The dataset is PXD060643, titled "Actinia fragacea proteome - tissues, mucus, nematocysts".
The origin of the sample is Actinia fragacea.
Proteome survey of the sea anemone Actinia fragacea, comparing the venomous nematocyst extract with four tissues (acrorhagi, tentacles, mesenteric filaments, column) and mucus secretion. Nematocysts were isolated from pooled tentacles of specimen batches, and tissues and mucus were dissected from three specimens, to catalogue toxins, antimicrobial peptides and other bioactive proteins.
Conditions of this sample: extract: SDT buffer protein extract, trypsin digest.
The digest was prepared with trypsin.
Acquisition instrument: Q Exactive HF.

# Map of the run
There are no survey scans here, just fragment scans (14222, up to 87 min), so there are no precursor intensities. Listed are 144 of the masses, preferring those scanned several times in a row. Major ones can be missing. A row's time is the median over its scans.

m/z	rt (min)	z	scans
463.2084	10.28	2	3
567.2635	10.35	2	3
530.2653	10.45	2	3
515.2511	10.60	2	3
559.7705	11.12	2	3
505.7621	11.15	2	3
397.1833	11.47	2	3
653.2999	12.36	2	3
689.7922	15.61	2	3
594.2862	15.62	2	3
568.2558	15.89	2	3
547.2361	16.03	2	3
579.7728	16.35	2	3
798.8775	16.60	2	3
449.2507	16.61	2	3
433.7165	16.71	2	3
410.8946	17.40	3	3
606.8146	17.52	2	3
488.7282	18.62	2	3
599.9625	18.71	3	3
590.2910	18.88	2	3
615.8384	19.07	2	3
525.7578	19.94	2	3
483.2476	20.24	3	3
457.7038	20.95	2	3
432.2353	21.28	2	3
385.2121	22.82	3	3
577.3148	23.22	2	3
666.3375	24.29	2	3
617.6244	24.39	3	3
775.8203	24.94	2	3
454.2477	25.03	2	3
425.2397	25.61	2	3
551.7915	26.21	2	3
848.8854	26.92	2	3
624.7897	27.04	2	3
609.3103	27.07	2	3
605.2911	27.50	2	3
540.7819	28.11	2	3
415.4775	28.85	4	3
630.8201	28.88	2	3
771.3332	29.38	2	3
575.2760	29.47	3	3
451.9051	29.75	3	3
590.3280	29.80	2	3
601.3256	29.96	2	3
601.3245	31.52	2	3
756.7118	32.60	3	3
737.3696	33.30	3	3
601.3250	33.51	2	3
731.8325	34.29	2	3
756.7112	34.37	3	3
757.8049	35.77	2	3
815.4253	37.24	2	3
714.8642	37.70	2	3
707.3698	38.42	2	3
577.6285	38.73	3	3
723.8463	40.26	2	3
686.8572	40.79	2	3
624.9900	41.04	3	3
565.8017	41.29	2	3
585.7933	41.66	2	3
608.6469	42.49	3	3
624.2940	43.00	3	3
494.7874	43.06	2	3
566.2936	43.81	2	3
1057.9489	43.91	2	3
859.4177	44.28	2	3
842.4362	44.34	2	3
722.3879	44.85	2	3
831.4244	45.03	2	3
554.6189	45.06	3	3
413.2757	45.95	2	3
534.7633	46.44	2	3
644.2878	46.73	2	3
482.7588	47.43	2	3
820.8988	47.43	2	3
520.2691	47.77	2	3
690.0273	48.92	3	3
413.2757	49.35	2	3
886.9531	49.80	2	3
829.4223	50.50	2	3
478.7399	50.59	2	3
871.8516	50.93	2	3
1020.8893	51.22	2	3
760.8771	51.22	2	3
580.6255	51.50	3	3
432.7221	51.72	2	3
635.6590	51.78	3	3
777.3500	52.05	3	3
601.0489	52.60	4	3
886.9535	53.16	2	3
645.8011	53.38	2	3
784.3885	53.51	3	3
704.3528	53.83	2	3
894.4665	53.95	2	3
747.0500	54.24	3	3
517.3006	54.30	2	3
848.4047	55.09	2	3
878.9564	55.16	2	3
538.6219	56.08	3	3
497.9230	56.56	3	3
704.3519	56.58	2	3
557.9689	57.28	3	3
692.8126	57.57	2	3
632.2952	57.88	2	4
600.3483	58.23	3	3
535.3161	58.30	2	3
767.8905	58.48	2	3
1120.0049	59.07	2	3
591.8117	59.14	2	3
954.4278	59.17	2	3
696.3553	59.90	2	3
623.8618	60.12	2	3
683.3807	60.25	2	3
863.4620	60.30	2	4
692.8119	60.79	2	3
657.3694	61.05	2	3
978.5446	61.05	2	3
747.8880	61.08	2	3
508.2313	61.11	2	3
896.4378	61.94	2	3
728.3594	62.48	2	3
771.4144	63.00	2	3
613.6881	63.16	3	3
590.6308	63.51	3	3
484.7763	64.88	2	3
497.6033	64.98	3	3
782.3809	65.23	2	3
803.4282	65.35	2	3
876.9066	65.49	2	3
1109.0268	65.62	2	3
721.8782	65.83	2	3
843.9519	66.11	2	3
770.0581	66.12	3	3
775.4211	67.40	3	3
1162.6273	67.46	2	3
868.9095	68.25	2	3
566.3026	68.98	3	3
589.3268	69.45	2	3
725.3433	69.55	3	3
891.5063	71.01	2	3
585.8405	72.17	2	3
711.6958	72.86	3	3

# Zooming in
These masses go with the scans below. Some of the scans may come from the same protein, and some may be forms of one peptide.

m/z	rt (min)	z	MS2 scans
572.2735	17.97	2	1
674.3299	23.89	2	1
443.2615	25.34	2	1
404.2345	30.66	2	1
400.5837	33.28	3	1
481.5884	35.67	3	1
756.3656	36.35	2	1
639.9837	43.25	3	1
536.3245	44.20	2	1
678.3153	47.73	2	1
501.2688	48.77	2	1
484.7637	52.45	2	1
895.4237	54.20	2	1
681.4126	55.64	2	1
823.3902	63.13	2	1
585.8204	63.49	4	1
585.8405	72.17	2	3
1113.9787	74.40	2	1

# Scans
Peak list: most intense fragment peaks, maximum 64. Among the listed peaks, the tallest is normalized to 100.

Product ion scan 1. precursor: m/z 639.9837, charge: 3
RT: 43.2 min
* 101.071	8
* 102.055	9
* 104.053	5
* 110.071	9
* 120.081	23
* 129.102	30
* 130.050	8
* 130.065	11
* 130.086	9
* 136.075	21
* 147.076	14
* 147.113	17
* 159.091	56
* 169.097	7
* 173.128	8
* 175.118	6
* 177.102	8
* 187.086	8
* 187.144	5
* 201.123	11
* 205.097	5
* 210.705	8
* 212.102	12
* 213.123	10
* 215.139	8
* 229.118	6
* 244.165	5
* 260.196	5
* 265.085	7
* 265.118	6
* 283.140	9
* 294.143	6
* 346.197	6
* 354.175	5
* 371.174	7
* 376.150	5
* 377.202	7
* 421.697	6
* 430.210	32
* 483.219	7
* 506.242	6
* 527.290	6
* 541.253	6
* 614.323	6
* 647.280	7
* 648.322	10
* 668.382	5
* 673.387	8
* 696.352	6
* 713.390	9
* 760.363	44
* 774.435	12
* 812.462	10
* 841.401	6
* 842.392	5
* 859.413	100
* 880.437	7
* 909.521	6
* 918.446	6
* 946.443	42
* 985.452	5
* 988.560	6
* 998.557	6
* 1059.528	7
Assignments: 147.113: y(1); 377.202: y(3); 506.242: y(4); 648.322: y(6); 859.413: y(8); 430.210: y(8)^2; 647.280: b(6); 760.363: b(7); 946.443: b(8); 1059.528: b(9); 129.102: y(1)-18; 130.086: y(1)-17; 841.401: y(8)-18; 842.392: y(8)-17; 421.697: y(8)-17^2; 371.174: b(3)-17; 918.446: a(8); 212.102: internal PN; 283.140: internal PNA; 354.175: internal PNAA; 483.219: internal PNAAE; 102.055: Imm-E; 159.091: Imm-W
Best candidate: KC[+57.0215]VDSGLWIPNAAETEK [99%]

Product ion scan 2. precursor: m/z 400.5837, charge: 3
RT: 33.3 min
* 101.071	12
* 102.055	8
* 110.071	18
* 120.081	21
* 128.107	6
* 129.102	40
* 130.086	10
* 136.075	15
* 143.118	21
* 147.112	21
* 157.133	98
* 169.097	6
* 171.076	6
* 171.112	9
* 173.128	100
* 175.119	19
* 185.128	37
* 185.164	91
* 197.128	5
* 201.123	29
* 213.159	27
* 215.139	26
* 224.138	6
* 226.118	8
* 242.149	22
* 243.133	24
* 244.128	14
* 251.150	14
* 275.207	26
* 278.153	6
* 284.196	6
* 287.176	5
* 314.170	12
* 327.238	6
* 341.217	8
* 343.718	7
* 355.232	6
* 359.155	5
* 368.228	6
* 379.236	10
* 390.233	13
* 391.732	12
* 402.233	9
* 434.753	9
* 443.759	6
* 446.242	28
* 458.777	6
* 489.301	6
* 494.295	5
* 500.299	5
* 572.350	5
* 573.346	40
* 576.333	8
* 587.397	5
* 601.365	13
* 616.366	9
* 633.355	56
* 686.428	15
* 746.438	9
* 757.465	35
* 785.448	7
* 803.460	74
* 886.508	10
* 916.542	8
Assignments: 147.112: y(1); 275.207: y(2); 390.233: y(3); 489.301: y(4); 576.333: y(5); 633.355: y(6); 746.438: y(7); 803.460: y(8); 402.233: y(8)^2; 916.542: y(9); 458.777: y(9)^2; 494.295: y(10)^2; 213.159: b(2); 284.196: b(3); 129.102: y(1)-18; 130.086: y(1)-17; 785.448: y(8)-18; 185.164: a(2); 226.118: internal GSV-18; 242.149: internal AIG; 244.128: internal GSV; 341.217: internal IGIG; 355.232: internal IAIG; 359.155: internal GSVD
Best candidate: VIAIGIGSVDKK [99%]

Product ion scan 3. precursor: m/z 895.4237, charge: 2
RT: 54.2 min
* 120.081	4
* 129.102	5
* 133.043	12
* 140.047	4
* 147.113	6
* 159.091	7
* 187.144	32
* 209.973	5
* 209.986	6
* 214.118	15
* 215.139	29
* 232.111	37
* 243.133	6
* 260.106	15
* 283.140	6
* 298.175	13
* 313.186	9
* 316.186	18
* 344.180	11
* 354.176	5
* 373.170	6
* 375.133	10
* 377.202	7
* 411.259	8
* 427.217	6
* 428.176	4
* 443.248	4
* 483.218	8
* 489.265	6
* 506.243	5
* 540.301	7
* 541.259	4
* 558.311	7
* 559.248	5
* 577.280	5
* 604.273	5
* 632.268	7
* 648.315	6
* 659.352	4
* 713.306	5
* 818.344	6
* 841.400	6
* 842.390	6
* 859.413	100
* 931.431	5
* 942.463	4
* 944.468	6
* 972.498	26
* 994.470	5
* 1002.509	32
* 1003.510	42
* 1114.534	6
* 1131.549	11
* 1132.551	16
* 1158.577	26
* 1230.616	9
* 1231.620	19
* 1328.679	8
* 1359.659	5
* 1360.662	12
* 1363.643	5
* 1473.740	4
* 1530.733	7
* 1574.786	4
Relative to scan 1, the neutral mass is about 128.10 Da lighter. Shared peaks include scan 1's y(1), y(3), y(4), y(6) and y(8). Shifted by that mass: scan 1's b(7) to 632.268 (b(6) here), b(8) to 818.344 (b(7) here), b(9) to 931.431 (b(8) here).
Assignments: 147.113: y(1); 377.202: y(3); 506.243: y(4); 577.280: y(5); 648.315: y(6); 859.413: y(8); 972.498: y(9); 1158.577: y(10); 1328.679: y(12); 1530.733: y(14); 260.106: b(2); 375.133: b(3); 632.268: b(6); 818.344: b(7); 931.431: b(8); 129.102: y(1)-18; 841.400: y(8)-18; 842.390: y(8)-17; 133.043: a(1); 232.111: a(2); 604.273: a(6); 283.140: internal PNA; 354.176: internal PNAA; 373.170: internal DSGL; 483.218: internal PNAAE; 159.091: Imm-W
Best candidate: C[+57.0215]VDSGLWIPNAAETEK [99%]
Likely co-fragmented peptide: TITLEVEPSDTIENVK/2 at m/z 894.47, with 215.139: b(2); 316.186: b(3); 489.265: y(4); 558.311: b(5); 1002.509: y(9); 1131.549: y(10); 1230.616: y(11); 1359.659: y(12)

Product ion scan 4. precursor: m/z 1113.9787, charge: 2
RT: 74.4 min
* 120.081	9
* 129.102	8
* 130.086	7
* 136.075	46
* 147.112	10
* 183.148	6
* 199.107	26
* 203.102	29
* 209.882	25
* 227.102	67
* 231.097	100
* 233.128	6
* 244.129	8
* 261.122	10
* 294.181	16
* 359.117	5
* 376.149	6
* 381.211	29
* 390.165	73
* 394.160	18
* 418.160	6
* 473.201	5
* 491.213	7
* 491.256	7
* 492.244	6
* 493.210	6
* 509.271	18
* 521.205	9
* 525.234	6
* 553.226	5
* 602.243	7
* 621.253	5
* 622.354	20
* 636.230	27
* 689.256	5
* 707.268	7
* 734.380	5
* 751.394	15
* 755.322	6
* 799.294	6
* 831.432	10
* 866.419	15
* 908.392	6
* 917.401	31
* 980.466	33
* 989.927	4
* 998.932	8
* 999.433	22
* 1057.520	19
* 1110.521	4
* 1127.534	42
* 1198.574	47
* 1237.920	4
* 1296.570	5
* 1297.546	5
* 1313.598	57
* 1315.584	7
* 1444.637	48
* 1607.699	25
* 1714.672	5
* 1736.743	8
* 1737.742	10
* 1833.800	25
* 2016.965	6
Assignments: 147.112: y(1); 294.181: y(2); 381.211: y(3); 509.271: y(4); 622.354: y(5); 751.394: y(6); 866.419: y(7); 980.466: y(8); 1127.534: y(9); 1198.574: y(10); 1313.598: y(11); 1444.637: y(12); 1607.699: y(13); 1736.743: y(14); 998.932: y(16)^2; 231.097: b(2); 491.213: b(4); 129.102: y(1)-18; 130.086: y(1)-17; 491.256: y(4)-18; 492.244: y(4)-17; 1296.570: y(11)-17; 989.927: y(16)-18^2; 473.201: b(4)-18; 602.243: b(5)-18; 203.102: a(2); 233.128: internal FP[+15.9949]-28; 261.122: internal FP[+15.9949]; 359.117: internal NDE; 390.165: internal EFP[+15.9949]; 553.226: internal FP[+15.9949]EY; 120.081: Imm-F; 136.075: Imm-Y; 1737.742: y(14) M+1
Best candidate: TEFP[+15.9949]EYMDAFNDELQSFK [99%]

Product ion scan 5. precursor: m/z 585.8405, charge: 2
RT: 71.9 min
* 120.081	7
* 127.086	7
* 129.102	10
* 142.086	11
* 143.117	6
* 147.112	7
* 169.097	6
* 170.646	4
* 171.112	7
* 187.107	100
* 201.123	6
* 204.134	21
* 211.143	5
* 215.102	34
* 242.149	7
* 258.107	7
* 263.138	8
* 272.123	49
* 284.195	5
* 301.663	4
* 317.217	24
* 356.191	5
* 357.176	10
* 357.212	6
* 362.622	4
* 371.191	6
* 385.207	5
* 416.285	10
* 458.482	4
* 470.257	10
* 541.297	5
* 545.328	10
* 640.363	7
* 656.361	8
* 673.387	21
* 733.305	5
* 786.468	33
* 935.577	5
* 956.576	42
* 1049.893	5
Assignments: 147.112: y(1); 204.134: y(2); 317.217: y(3); 416.285: y(4); 545.328: y(5); 673.387: y(6); 786.468: y(7); 956.576: y(9); 215.102: b(2); 272.123: b(3); 385.207: b(4); 129.102: y(1)-18; 656.361: y(6)-17; 187.107: a(2); 357.212: a(4); 143.117: internal GL-28; 171.112: internal GL; 242.149: internal LQ; 258.107: internal QE; 284.195: internal GLL; 357.176: internal QEV; 371.191: internal LQE; 470.257: internal LQEV
Best candidate: DVGLLQEVLGK [99%]

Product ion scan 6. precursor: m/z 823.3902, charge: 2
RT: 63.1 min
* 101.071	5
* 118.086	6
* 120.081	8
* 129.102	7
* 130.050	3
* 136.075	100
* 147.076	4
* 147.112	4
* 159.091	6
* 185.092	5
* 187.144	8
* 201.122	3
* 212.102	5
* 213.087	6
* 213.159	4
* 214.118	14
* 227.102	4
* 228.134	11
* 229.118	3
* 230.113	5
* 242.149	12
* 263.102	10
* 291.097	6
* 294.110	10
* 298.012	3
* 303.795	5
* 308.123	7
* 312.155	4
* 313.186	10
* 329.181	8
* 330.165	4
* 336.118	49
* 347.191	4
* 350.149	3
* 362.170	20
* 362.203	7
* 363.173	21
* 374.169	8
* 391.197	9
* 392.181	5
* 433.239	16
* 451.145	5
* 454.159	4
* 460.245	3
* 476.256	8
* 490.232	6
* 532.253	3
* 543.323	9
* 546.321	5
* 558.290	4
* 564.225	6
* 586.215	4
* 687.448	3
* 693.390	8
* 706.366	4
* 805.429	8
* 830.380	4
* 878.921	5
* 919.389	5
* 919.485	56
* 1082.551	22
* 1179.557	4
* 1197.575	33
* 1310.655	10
Assignments: 147.112: y(1); 362.203: y(3); 433.239: y(4); 546.321: y(5); 693.390: y(6); 919.485: y(8); 460.245: y(8)^2; 1082.551: y(9); 1197.575: y(10); 1310.655: y(11); 336.118: b(3); 564.225: b(5); 129.102: y(1)-18; 1179.557: y(10)-18; 308.123: a(3); 201.122: internal ID-28; 227.102: internal PE; 229.118: internal ID; 374.169: internal PEF; 392.181: internal YID; 558.290: internal PEFIA; 101.071: Imm-Q; 120.081: Imm-F; 136.075: Imm-Y
Best candidate: DGYIDYPEFIASQK [99%]

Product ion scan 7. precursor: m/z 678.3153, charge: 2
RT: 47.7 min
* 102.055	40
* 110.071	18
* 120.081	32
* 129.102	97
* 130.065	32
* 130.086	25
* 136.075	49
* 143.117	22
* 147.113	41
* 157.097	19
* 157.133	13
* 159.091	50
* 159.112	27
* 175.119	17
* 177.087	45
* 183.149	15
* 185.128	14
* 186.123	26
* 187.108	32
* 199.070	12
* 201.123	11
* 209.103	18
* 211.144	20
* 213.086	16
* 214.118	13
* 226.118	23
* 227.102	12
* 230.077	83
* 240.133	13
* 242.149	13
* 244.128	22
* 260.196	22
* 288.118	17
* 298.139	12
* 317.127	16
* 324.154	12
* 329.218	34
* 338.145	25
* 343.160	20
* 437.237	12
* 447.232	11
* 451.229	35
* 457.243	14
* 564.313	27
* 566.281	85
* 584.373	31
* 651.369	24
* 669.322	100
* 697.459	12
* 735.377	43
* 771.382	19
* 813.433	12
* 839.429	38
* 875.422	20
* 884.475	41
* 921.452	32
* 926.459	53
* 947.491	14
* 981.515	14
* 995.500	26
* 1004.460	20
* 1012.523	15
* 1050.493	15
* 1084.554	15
Assignments: 177.087: y(2); 209.103: b(2); 338.145: b(3); 451.229: b(4); 564.313: b(5); 735.377: b(7); 921.452: b(8); 1050.493: b(9); 288.118: y(3)-18; 102.055: Imm-E; 110.071: Imm-H; 159.091: Imm-W
Best candidate: AHELLGNWEESA [99%]

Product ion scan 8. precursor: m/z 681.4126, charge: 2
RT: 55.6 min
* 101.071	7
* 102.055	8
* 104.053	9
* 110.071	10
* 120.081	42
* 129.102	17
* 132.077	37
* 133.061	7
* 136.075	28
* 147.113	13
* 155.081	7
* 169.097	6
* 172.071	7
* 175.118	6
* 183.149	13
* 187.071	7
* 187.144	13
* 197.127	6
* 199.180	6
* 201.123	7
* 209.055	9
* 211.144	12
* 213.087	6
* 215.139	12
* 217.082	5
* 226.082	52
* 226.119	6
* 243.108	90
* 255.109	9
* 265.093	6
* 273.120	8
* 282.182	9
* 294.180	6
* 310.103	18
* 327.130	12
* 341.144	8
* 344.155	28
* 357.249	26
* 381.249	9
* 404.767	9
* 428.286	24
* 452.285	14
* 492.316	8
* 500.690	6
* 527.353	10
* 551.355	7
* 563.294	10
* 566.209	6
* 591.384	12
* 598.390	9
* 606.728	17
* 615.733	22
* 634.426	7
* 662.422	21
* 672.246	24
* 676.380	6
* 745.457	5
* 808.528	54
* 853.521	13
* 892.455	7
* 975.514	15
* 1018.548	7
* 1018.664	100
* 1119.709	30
Assignments: 147.113: y(1); 357.249: y(3); 428.286: y(4); 527.353: y(5); 598.390: y(6); 808.528: y(8); 404.767: y(8)^2; 1018.664: y(10); 1119.709: y(11); 243.108: b(2); 344.155: b(3); 129.102: y(1)-18; 551.355: y(11)-18^2; 226.082: b(2)-17; 327.130: b(3)-17; 169.097: internal AP; 183.149: internal PL-28; 211.144: internal PL; 282.182: internal PLA; 381.249: internal PLAV; 452.285: internal PLAVA; 492.316: internal PLPLA; 591.384: internal PLPLAV; 101.071: Imm-Q
Best candidate: NQTPLPLAVAPLK [99%]

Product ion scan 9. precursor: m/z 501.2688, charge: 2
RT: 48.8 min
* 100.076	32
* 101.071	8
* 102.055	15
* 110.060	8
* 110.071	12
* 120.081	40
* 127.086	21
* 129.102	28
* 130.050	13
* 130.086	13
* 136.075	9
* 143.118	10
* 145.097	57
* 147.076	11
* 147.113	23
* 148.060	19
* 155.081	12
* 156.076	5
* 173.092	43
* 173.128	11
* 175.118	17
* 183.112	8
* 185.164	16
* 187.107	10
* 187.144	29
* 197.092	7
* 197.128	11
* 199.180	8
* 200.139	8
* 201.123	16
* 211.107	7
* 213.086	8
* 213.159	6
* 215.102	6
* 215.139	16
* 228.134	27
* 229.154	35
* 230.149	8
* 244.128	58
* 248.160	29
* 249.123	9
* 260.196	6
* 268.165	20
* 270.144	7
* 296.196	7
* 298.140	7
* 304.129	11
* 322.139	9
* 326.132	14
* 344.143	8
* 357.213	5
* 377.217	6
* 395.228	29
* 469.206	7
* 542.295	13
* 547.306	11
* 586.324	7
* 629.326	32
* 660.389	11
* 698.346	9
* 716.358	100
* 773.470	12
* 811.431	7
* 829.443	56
Assignments: 147.113: y(1); 248.160: y(2); 395.228: y(3); 542.295: y(4); 629.326: y(5); 716.358: y(6); 829.443: y(7); 173.092: b(2); 129.102: y(1)-18; 130.086: y(1)-17; 230.149: y(2)-18; 377.217: y(3)-18; 698.346: y(6)-18; 811.431: y(7)-18; 155.081: b(2)-18; 268.165: b(3)-18; 145.097: a(2); 173.128: internal LS-28; 183.112: internal LS-18; 187.144: internal TL-28; 197.128: internal TL-18; 201.123: internal LS; 215.139: internal TL; 249.123: internal FT; 304.129: internal SSF-18; 322.139: internal SSF; 469.206: internal SSFF; 120.081: Imm-F
Best candidate: ATLSSFFTK [99%]

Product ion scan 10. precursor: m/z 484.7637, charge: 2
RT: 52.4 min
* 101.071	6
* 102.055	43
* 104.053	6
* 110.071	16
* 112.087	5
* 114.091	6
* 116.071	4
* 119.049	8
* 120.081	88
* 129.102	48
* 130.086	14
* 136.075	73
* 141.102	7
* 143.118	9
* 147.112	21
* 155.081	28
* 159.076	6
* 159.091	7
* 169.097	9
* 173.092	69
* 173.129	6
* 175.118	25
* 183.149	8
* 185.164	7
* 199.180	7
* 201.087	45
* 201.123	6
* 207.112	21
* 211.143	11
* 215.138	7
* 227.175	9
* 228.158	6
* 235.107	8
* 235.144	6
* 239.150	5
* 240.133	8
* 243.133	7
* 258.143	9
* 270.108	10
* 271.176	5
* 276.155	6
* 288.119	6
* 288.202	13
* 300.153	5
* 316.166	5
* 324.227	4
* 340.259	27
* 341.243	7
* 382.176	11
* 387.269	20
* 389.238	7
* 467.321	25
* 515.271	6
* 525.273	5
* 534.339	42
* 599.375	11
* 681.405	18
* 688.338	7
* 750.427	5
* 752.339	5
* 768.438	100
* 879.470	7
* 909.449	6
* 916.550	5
Assignments: 175.118: y(1); 288.202: y(2); 387.269: y(3); 534.339: y(4); 681.405: y(5); 768.438: y(6); 201.087: b(2); 288.119: b(3); 271.176: y(2)-17; 750.427: y(6)-18; 879.470: y(7)-18; 270.108: b(3)-18; 173.092: a(2); 207.112: internal SF-28; 235.107: internal SF; 382.176: internal SFF; 102.055: Imm-E; 112.087: Imm-R-17; 120.081: Imm-F
Best candidate: AESFFVLR [99%]

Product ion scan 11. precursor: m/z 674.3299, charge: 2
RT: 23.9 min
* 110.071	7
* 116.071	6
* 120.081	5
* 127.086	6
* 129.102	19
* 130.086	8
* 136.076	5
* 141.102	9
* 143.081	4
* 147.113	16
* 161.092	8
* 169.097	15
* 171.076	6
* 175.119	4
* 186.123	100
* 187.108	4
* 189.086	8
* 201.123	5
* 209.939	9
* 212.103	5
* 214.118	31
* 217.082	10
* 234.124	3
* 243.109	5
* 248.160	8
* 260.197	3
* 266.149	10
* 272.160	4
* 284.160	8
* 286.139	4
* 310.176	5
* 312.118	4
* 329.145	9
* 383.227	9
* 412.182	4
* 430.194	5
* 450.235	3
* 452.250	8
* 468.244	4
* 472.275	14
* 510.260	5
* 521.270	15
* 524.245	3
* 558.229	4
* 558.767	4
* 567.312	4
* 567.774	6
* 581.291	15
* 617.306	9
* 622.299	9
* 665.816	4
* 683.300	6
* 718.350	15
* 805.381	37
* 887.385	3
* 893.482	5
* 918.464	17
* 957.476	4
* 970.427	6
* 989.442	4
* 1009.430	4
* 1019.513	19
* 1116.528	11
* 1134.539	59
Assignments: 147.113: y(1); 248.160: y(2); 452.250: y(4); 581.291: y(5); 718.350: y(6); 805.381: y(7); 918.464: y(8); 1019.513: y(9); 510.260: y(9)^2; 1134.539: y(10); 567.774: y(10)^2; 617.306: y(11)^2; 214.118: b(2); 329.145: b(3); 430.194: b(4); 129.102: y(1)-18; 130.086: y(1)-17; 1116.528: y(10)-18; 558.767: y(10)-18^2; 312.118: b(3)-17; 412.182: b(4)-18; 186.123: a(2); 665.816: p-17^2; 189.086: internal DT-28; 201.123: internal LS; 217.082: internal DT; 110.071: Imm-H; 120.081: Imm-F
Best candidate: NVDTLSHEGFTK [99%]

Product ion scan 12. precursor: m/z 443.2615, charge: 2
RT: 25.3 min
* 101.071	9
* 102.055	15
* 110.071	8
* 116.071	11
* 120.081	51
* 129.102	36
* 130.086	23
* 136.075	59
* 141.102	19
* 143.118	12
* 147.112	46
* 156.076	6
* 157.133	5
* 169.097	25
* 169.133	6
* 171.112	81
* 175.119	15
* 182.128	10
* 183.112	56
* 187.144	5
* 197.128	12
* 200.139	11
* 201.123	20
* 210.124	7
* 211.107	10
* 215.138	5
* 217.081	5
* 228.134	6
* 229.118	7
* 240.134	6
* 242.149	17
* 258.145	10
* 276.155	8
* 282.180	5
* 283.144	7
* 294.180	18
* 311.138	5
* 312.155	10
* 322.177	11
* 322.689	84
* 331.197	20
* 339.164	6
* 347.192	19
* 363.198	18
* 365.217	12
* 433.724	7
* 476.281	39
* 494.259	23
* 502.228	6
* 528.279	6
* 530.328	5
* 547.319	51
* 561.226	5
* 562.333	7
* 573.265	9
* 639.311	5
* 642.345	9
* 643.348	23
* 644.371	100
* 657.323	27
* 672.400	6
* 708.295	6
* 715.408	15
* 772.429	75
Assignments: 175.119: y(1); 363.198: y(3); 476.281: y(4); 547.319: y(5); 644.371: y(6); 322.689: y(6)^2; 715.408: y(7); 772.429: y(8); 171.112: b(2); 242.149: b(3); 143.118: a(2); 141.102: internal AP-28; 169.097: internal AP; 187.144: internal LT-28; 197.128: internal LT-18; 215.138: internal LT; 240.134: internal APA; 282.180: internal PAL
Best candidate: IGAPALTSR [99%]

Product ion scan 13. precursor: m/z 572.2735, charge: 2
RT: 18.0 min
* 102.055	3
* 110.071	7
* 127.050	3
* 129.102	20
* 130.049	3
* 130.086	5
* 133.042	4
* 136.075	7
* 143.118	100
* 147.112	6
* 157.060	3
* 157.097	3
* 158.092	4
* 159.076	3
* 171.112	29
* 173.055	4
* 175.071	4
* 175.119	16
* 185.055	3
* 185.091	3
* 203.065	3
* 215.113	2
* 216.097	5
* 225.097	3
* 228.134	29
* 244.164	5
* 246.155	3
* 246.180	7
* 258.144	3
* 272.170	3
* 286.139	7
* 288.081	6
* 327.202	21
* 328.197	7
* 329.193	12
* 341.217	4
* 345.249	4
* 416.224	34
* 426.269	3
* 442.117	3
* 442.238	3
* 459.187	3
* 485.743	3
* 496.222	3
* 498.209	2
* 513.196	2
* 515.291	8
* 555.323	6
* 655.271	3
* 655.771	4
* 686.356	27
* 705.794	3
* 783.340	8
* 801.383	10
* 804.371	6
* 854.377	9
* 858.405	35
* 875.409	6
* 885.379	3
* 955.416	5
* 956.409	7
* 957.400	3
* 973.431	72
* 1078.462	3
Assignments: 175.119: y(1); 272.170: y(2); 329.193: y(3); 416.224: y(4); 515.291: y(5); 686.356: y(7); 801.383: y(8); 858.405: y(9); 973.431: y(10); 171.112: b(2); 286.139: b(3); 158.092: y(1)-17; 955.416: y(10)-18; 956.409: y(10)-17; 143.118: a(2); 258.144: a(3); 129.102: internal GV-28; 157.097: internal GV; 173.055: internal DG; 288.081: internal DGD
Best candidate: GIDGDNGVSGPR [99%]

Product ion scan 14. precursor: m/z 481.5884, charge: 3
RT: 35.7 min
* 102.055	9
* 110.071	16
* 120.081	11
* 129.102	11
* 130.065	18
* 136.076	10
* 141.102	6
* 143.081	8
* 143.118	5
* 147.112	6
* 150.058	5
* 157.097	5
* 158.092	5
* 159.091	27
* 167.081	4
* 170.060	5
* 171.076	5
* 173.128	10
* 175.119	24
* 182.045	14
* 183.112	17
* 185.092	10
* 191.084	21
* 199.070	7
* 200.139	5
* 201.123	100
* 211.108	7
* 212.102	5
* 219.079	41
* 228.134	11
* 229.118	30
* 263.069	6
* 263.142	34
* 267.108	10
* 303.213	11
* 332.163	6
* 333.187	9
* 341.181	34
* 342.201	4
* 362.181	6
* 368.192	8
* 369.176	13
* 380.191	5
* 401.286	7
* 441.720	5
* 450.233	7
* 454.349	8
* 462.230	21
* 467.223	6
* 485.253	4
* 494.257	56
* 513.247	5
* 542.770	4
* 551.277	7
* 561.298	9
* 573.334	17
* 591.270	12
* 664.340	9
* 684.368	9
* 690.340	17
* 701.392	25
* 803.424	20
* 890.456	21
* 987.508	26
Assignments: 175.119: y(1); 303.213: y(2); 561.298: y(4); 690.340: y(5); 803.424: y(6); 890.456: y(7); 987.508: y(8); 494.257: y(8)^2; 551.277: y(9)^2; 229.118: b(2); 342.201: b(3); 158.092: y(1)-17; 485.253: y(8)-18^2; 542.770: y(9)-17^2; 211.108: b(2)-18; 201.123: a(2); 102.055: Imm-E
Best candidate: DLLNPSLEEEKR [99%]

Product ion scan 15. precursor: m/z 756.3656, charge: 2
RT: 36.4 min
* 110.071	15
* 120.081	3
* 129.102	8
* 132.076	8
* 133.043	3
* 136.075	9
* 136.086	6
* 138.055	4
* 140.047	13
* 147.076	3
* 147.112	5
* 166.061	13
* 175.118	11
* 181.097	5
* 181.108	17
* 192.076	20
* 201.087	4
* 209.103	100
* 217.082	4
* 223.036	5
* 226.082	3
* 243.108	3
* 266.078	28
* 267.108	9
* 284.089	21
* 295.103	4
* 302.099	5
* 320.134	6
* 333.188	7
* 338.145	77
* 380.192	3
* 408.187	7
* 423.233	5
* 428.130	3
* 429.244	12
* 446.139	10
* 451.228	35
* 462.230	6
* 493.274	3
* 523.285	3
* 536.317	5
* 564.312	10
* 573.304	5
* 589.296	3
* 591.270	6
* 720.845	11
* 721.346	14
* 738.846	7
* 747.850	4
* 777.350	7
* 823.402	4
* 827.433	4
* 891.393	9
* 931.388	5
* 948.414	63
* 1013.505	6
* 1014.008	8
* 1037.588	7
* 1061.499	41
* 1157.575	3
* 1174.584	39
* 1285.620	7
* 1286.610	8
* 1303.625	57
Compared with scan 7, this peptide measures about 156.10 Da heavier. The peaks in common include scan 7's b(2), b(3), b(4) and b(5). Shifted by that mass: scan 7's y(2) to 333.188 (y(3) here).
Assignments: 175.118: y(1); 333.188: y(3); 462.230: y(4); 591.270: y(5); 777.350: y(6); 891.393: y(7); 948.414: y(8); 1061.499: y(9); 1174.584: y(10); 1303.625: y(11); 720.845: y(12)^2; 209.103: b(2); 338.145: b(3); 451.228: b(4); 564.312: b(5); 931.388: y(8)-17; 1285.620: y(11)-18; 320.134: b(3)-18; 181.108: a(2); 423.233: a(4); 536.317: a(5); 747.850: p-17^2; 217.082: internal ES; 267.108: internal HE; 380.192: internal HEL; 493.274: internal HELL; 110.071: Imm-H; 721.346: y(12)^2 M+1
Best candidate: AHELLGNWEESAR [99%]

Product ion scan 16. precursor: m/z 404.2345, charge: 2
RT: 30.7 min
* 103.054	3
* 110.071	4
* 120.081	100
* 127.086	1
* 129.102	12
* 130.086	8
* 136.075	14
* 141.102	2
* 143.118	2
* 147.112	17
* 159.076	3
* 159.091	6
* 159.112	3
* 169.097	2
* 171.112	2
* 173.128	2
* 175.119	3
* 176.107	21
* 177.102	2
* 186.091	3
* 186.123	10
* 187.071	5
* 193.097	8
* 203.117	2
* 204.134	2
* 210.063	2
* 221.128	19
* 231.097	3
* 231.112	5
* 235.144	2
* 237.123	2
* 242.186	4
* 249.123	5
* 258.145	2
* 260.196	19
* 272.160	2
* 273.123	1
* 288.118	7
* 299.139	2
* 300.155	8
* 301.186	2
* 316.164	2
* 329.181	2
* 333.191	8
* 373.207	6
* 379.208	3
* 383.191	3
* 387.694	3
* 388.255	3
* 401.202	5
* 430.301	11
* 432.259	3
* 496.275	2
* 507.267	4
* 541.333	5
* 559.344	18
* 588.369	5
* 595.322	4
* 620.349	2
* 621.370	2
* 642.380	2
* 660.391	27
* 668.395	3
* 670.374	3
Assignments: 147.112: y(1); 260.196: y(2); 430.301: y(4); 559.344: y(5); 660.391: y(6); 249.123: b(2); 129.102: y(1)-18; 130.086: y(1)-17; 242.186: y(2)-18; 541.333: y(5)-18; 642.380: y(6)-18; 231.112: b(2)-18; 221.128: a(2); 143.118: internal GI-28; 159.076: internal EG-28; 171.112: internal GI; 187.071: internal EG; 231.097: internal TE; 288.118: internal TEG; 300.155: internal EGI; 401.202: internal TEGI; 120.081: Imm-F
Best candidate: FTEGILK [99%]

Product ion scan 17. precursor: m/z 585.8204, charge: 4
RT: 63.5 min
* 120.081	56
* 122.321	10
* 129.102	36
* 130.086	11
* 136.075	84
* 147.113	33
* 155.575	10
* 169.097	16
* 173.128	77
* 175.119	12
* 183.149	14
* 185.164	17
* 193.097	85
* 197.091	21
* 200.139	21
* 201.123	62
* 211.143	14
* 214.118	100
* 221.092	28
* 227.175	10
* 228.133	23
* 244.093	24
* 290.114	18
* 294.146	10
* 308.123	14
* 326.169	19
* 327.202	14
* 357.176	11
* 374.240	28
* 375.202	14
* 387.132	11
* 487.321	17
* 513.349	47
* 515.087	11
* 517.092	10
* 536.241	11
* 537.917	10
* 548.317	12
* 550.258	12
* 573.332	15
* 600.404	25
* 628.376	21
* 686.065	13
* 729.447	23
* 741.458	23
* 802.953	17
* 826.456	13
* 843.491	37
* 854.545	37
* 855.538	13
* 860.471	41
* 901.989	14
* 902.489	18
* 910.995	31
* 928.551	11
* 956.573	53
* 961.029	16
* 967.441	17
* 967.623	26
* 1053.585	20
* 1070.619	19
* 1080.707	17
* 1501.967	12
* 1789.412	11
Assignments: 147.113: y(1); 513.349: y(4); 628.376: y(5); 741.458: y(6); 854.545: y(7); 967.623: y(8); 1080.707: y(9); 802.953: y(14)^2; 860.471: y(15)^2; 910.995: y(16)^2; 221.092: b(2); 308.123: b(3); 129.102: y(1)-18; 130.086: y(1)-17; 901.989: y(16)-18^2; 902.489: y(16)-17^2; 290.114: b(3)-18; 193.097: a(2); 136.075: Imm-Y
Best candidate: GYSLVTDGTDNHLILLDLRPK [99%]

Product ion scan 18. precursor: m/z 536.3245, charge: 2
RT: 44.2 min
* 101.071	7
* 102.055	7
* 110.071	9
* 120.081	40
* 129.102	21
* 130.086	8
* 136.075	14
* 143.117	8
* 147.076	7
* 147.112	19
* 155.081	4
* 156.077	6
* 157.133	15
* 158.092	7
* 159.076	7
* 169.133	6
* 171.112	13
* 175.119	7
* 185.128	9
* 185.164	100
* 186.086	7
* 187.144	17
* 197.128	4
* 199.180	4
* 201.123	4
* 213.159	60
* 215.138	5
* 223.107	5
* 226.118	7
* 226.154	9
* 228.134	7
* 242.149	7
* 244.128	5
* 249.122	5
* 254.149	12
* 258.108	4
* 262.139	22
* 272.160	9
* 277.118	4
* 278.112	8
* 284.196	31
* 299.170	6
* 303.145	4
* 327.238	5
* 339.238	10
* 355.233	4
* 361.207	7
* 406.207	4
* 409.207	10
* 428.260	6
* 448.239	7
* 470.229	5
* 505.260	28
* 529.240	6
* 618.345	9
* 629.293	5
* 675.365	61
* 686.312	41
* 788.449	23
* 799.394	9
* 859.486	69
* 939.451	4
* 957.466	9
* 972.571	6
Relative to scan 2, this peptide measures about 128.09 Da lighter. Shared peaks include that scan's b(2), b(3) and y(1). Shifted by that mass: scan 2's y(3) to 262.139 (y(2) here), y(4) to 361.207 (y(3) here), y(5) to 448.239 (y(4) here), y(6) to 505.260 (y(5) here), y(7) to 618.345 (y(6) here).
Assignments: 147.112: y(1); 262.139: y(2); 361.207: y(3); 448.239: y(4); 505.260: y(5); 618.345: y(6); 675.365: y(7); 788.449: y(8); 859.486: y(9); 972.571: y(10); 213.159: b(2); 284.196: b(3); 129.102: y(1)-18; 130.086: y(1)-17; 244.128: y(2)-18; 185.164: a(2); 143.117: internal IG-28; 157.133: internal IA-28; 171.112: internal IG; 185.128: internal IA; 228.134: internal GIG; 242.149: internal AIG; 355.233: internal IAIG
Best candidate: VIAIGIGSVDK [99%]

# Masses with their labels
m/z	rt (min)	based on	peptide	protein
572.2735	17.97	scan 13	GIDGDNGVSGPR	Collagen alpha-5(IV) chain-like (A0A6P8IPW2)
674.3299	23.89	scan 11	NVDTLSHEGFTK	Hsp90 chaperone protein kinase-targeting subunit (A0A6P8HY62)
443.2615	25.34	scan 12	IGAPALTSR	Serine hydroxymethyltransferase (A0A6P8HQA2)
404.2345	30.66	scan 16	FTEGILK	Hsc70-interacting protein-like isoform X1 (A0A6P8H644)
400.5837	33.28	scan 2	VIAIGIGSVDKK	Collagen alpha-5(IV) chain-like (A0A6P8IPW2)
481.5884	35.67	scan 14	DLLNPSLEEEKR	40S ribosomal protein S27 (A0A6P8ICE8)
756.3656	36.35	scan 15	AHELLGNWEESAR	Hsc70-interacting protein-like isoform X1 (A0A6P8H644)
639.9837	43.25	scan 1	KC[+57.0215]VDSGLWIPNAAETEK	Hsp90 chaperone protein kinase-targeting subunit (A0A6P8HY62)
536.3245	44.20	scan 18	VIAIGIGSVDK	Collagen alpha-5(IV) chain-like (A0A6P8IPW2)
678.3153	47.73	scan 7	AHELLGNWEESA	Hsc70-interacting protein-like isoform X1 (A0A6P8H644)
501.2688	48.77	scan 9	ATLSSFFTK	Hsp90 chaperone protein kinase-targeting subunit (A0A6P8HY62)
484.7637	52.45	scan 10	AESFFVLR	Actin-related protein 2/3 complex subunit 4 (A0A6P8HZG8)
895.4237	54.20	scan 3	C[+57.0215]VDSGLWIPNAAETEK	Hsp90 chaperone protein kinase-targeting subunit (A0A6P8HY62)
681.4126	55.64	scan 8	NQTPLPLAVAPLK	Collagen alpha-5(IV) chain-like (A0A6P8IPW2)
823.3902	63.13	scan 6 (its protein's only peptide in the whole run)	DGYIDYPEFIASQK	Multiple coagulation factor deficiency protein 2 homolog (A0A6P8H0E0) (rests on one peptide)
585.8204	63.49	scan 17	GYSLVTDGTDNHLILLDLRPK	Serine hydroxymethyltransferase (A0A6P8HQA2)
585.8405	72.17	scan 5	DVGLLQEVLGK	Hsp90 chaperone protein kinase-targeting subunit (A0A6P8HY62)
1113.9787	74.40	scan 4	TEFP[+15.9949]EYMDAFNDELQSFK	Hsp90 chaperone protein kinase-targeting subunit (A0A6P8HY62)

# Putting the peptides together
- Scans 1, 3, 4, 5, 9 and 11: 6 peptides of Hsp90 chaperone protein kinase-targeting subunit (LOC116294142, A0A6P8HY62, Actinia tenebrosa). These scans cover residues 110-121, 228-236, 242-259, 312-322 and 334-350 of its 375 residues.
- Scans 2, 8, 13 and 18: 4 peptides of Collagen alpha-5(IV) chain-like (LOC116303504, A0A6P8IPW2, Actinia tenebrosa). These scans cover residues 1083-1095, 1101-1112 and 1557-1568 of its 1977 residues.
- Scans 7, 15 and 16: 3 peptides of Hsc70-interacting protein-like isoform X1 (LOC116288312, A0A6P8H644, Actinia tenebrosa). These scans cover residues 147-153 and 201-213 of its 465 residues.
- Scans 12 and 17: 2 peptides of Serine hydroxymethyltransferase (LOC116294984, A0A6P8HQA2, Actinia tenebrosa). These scans cover residues 338-358 and 395-403 of its 473 residues.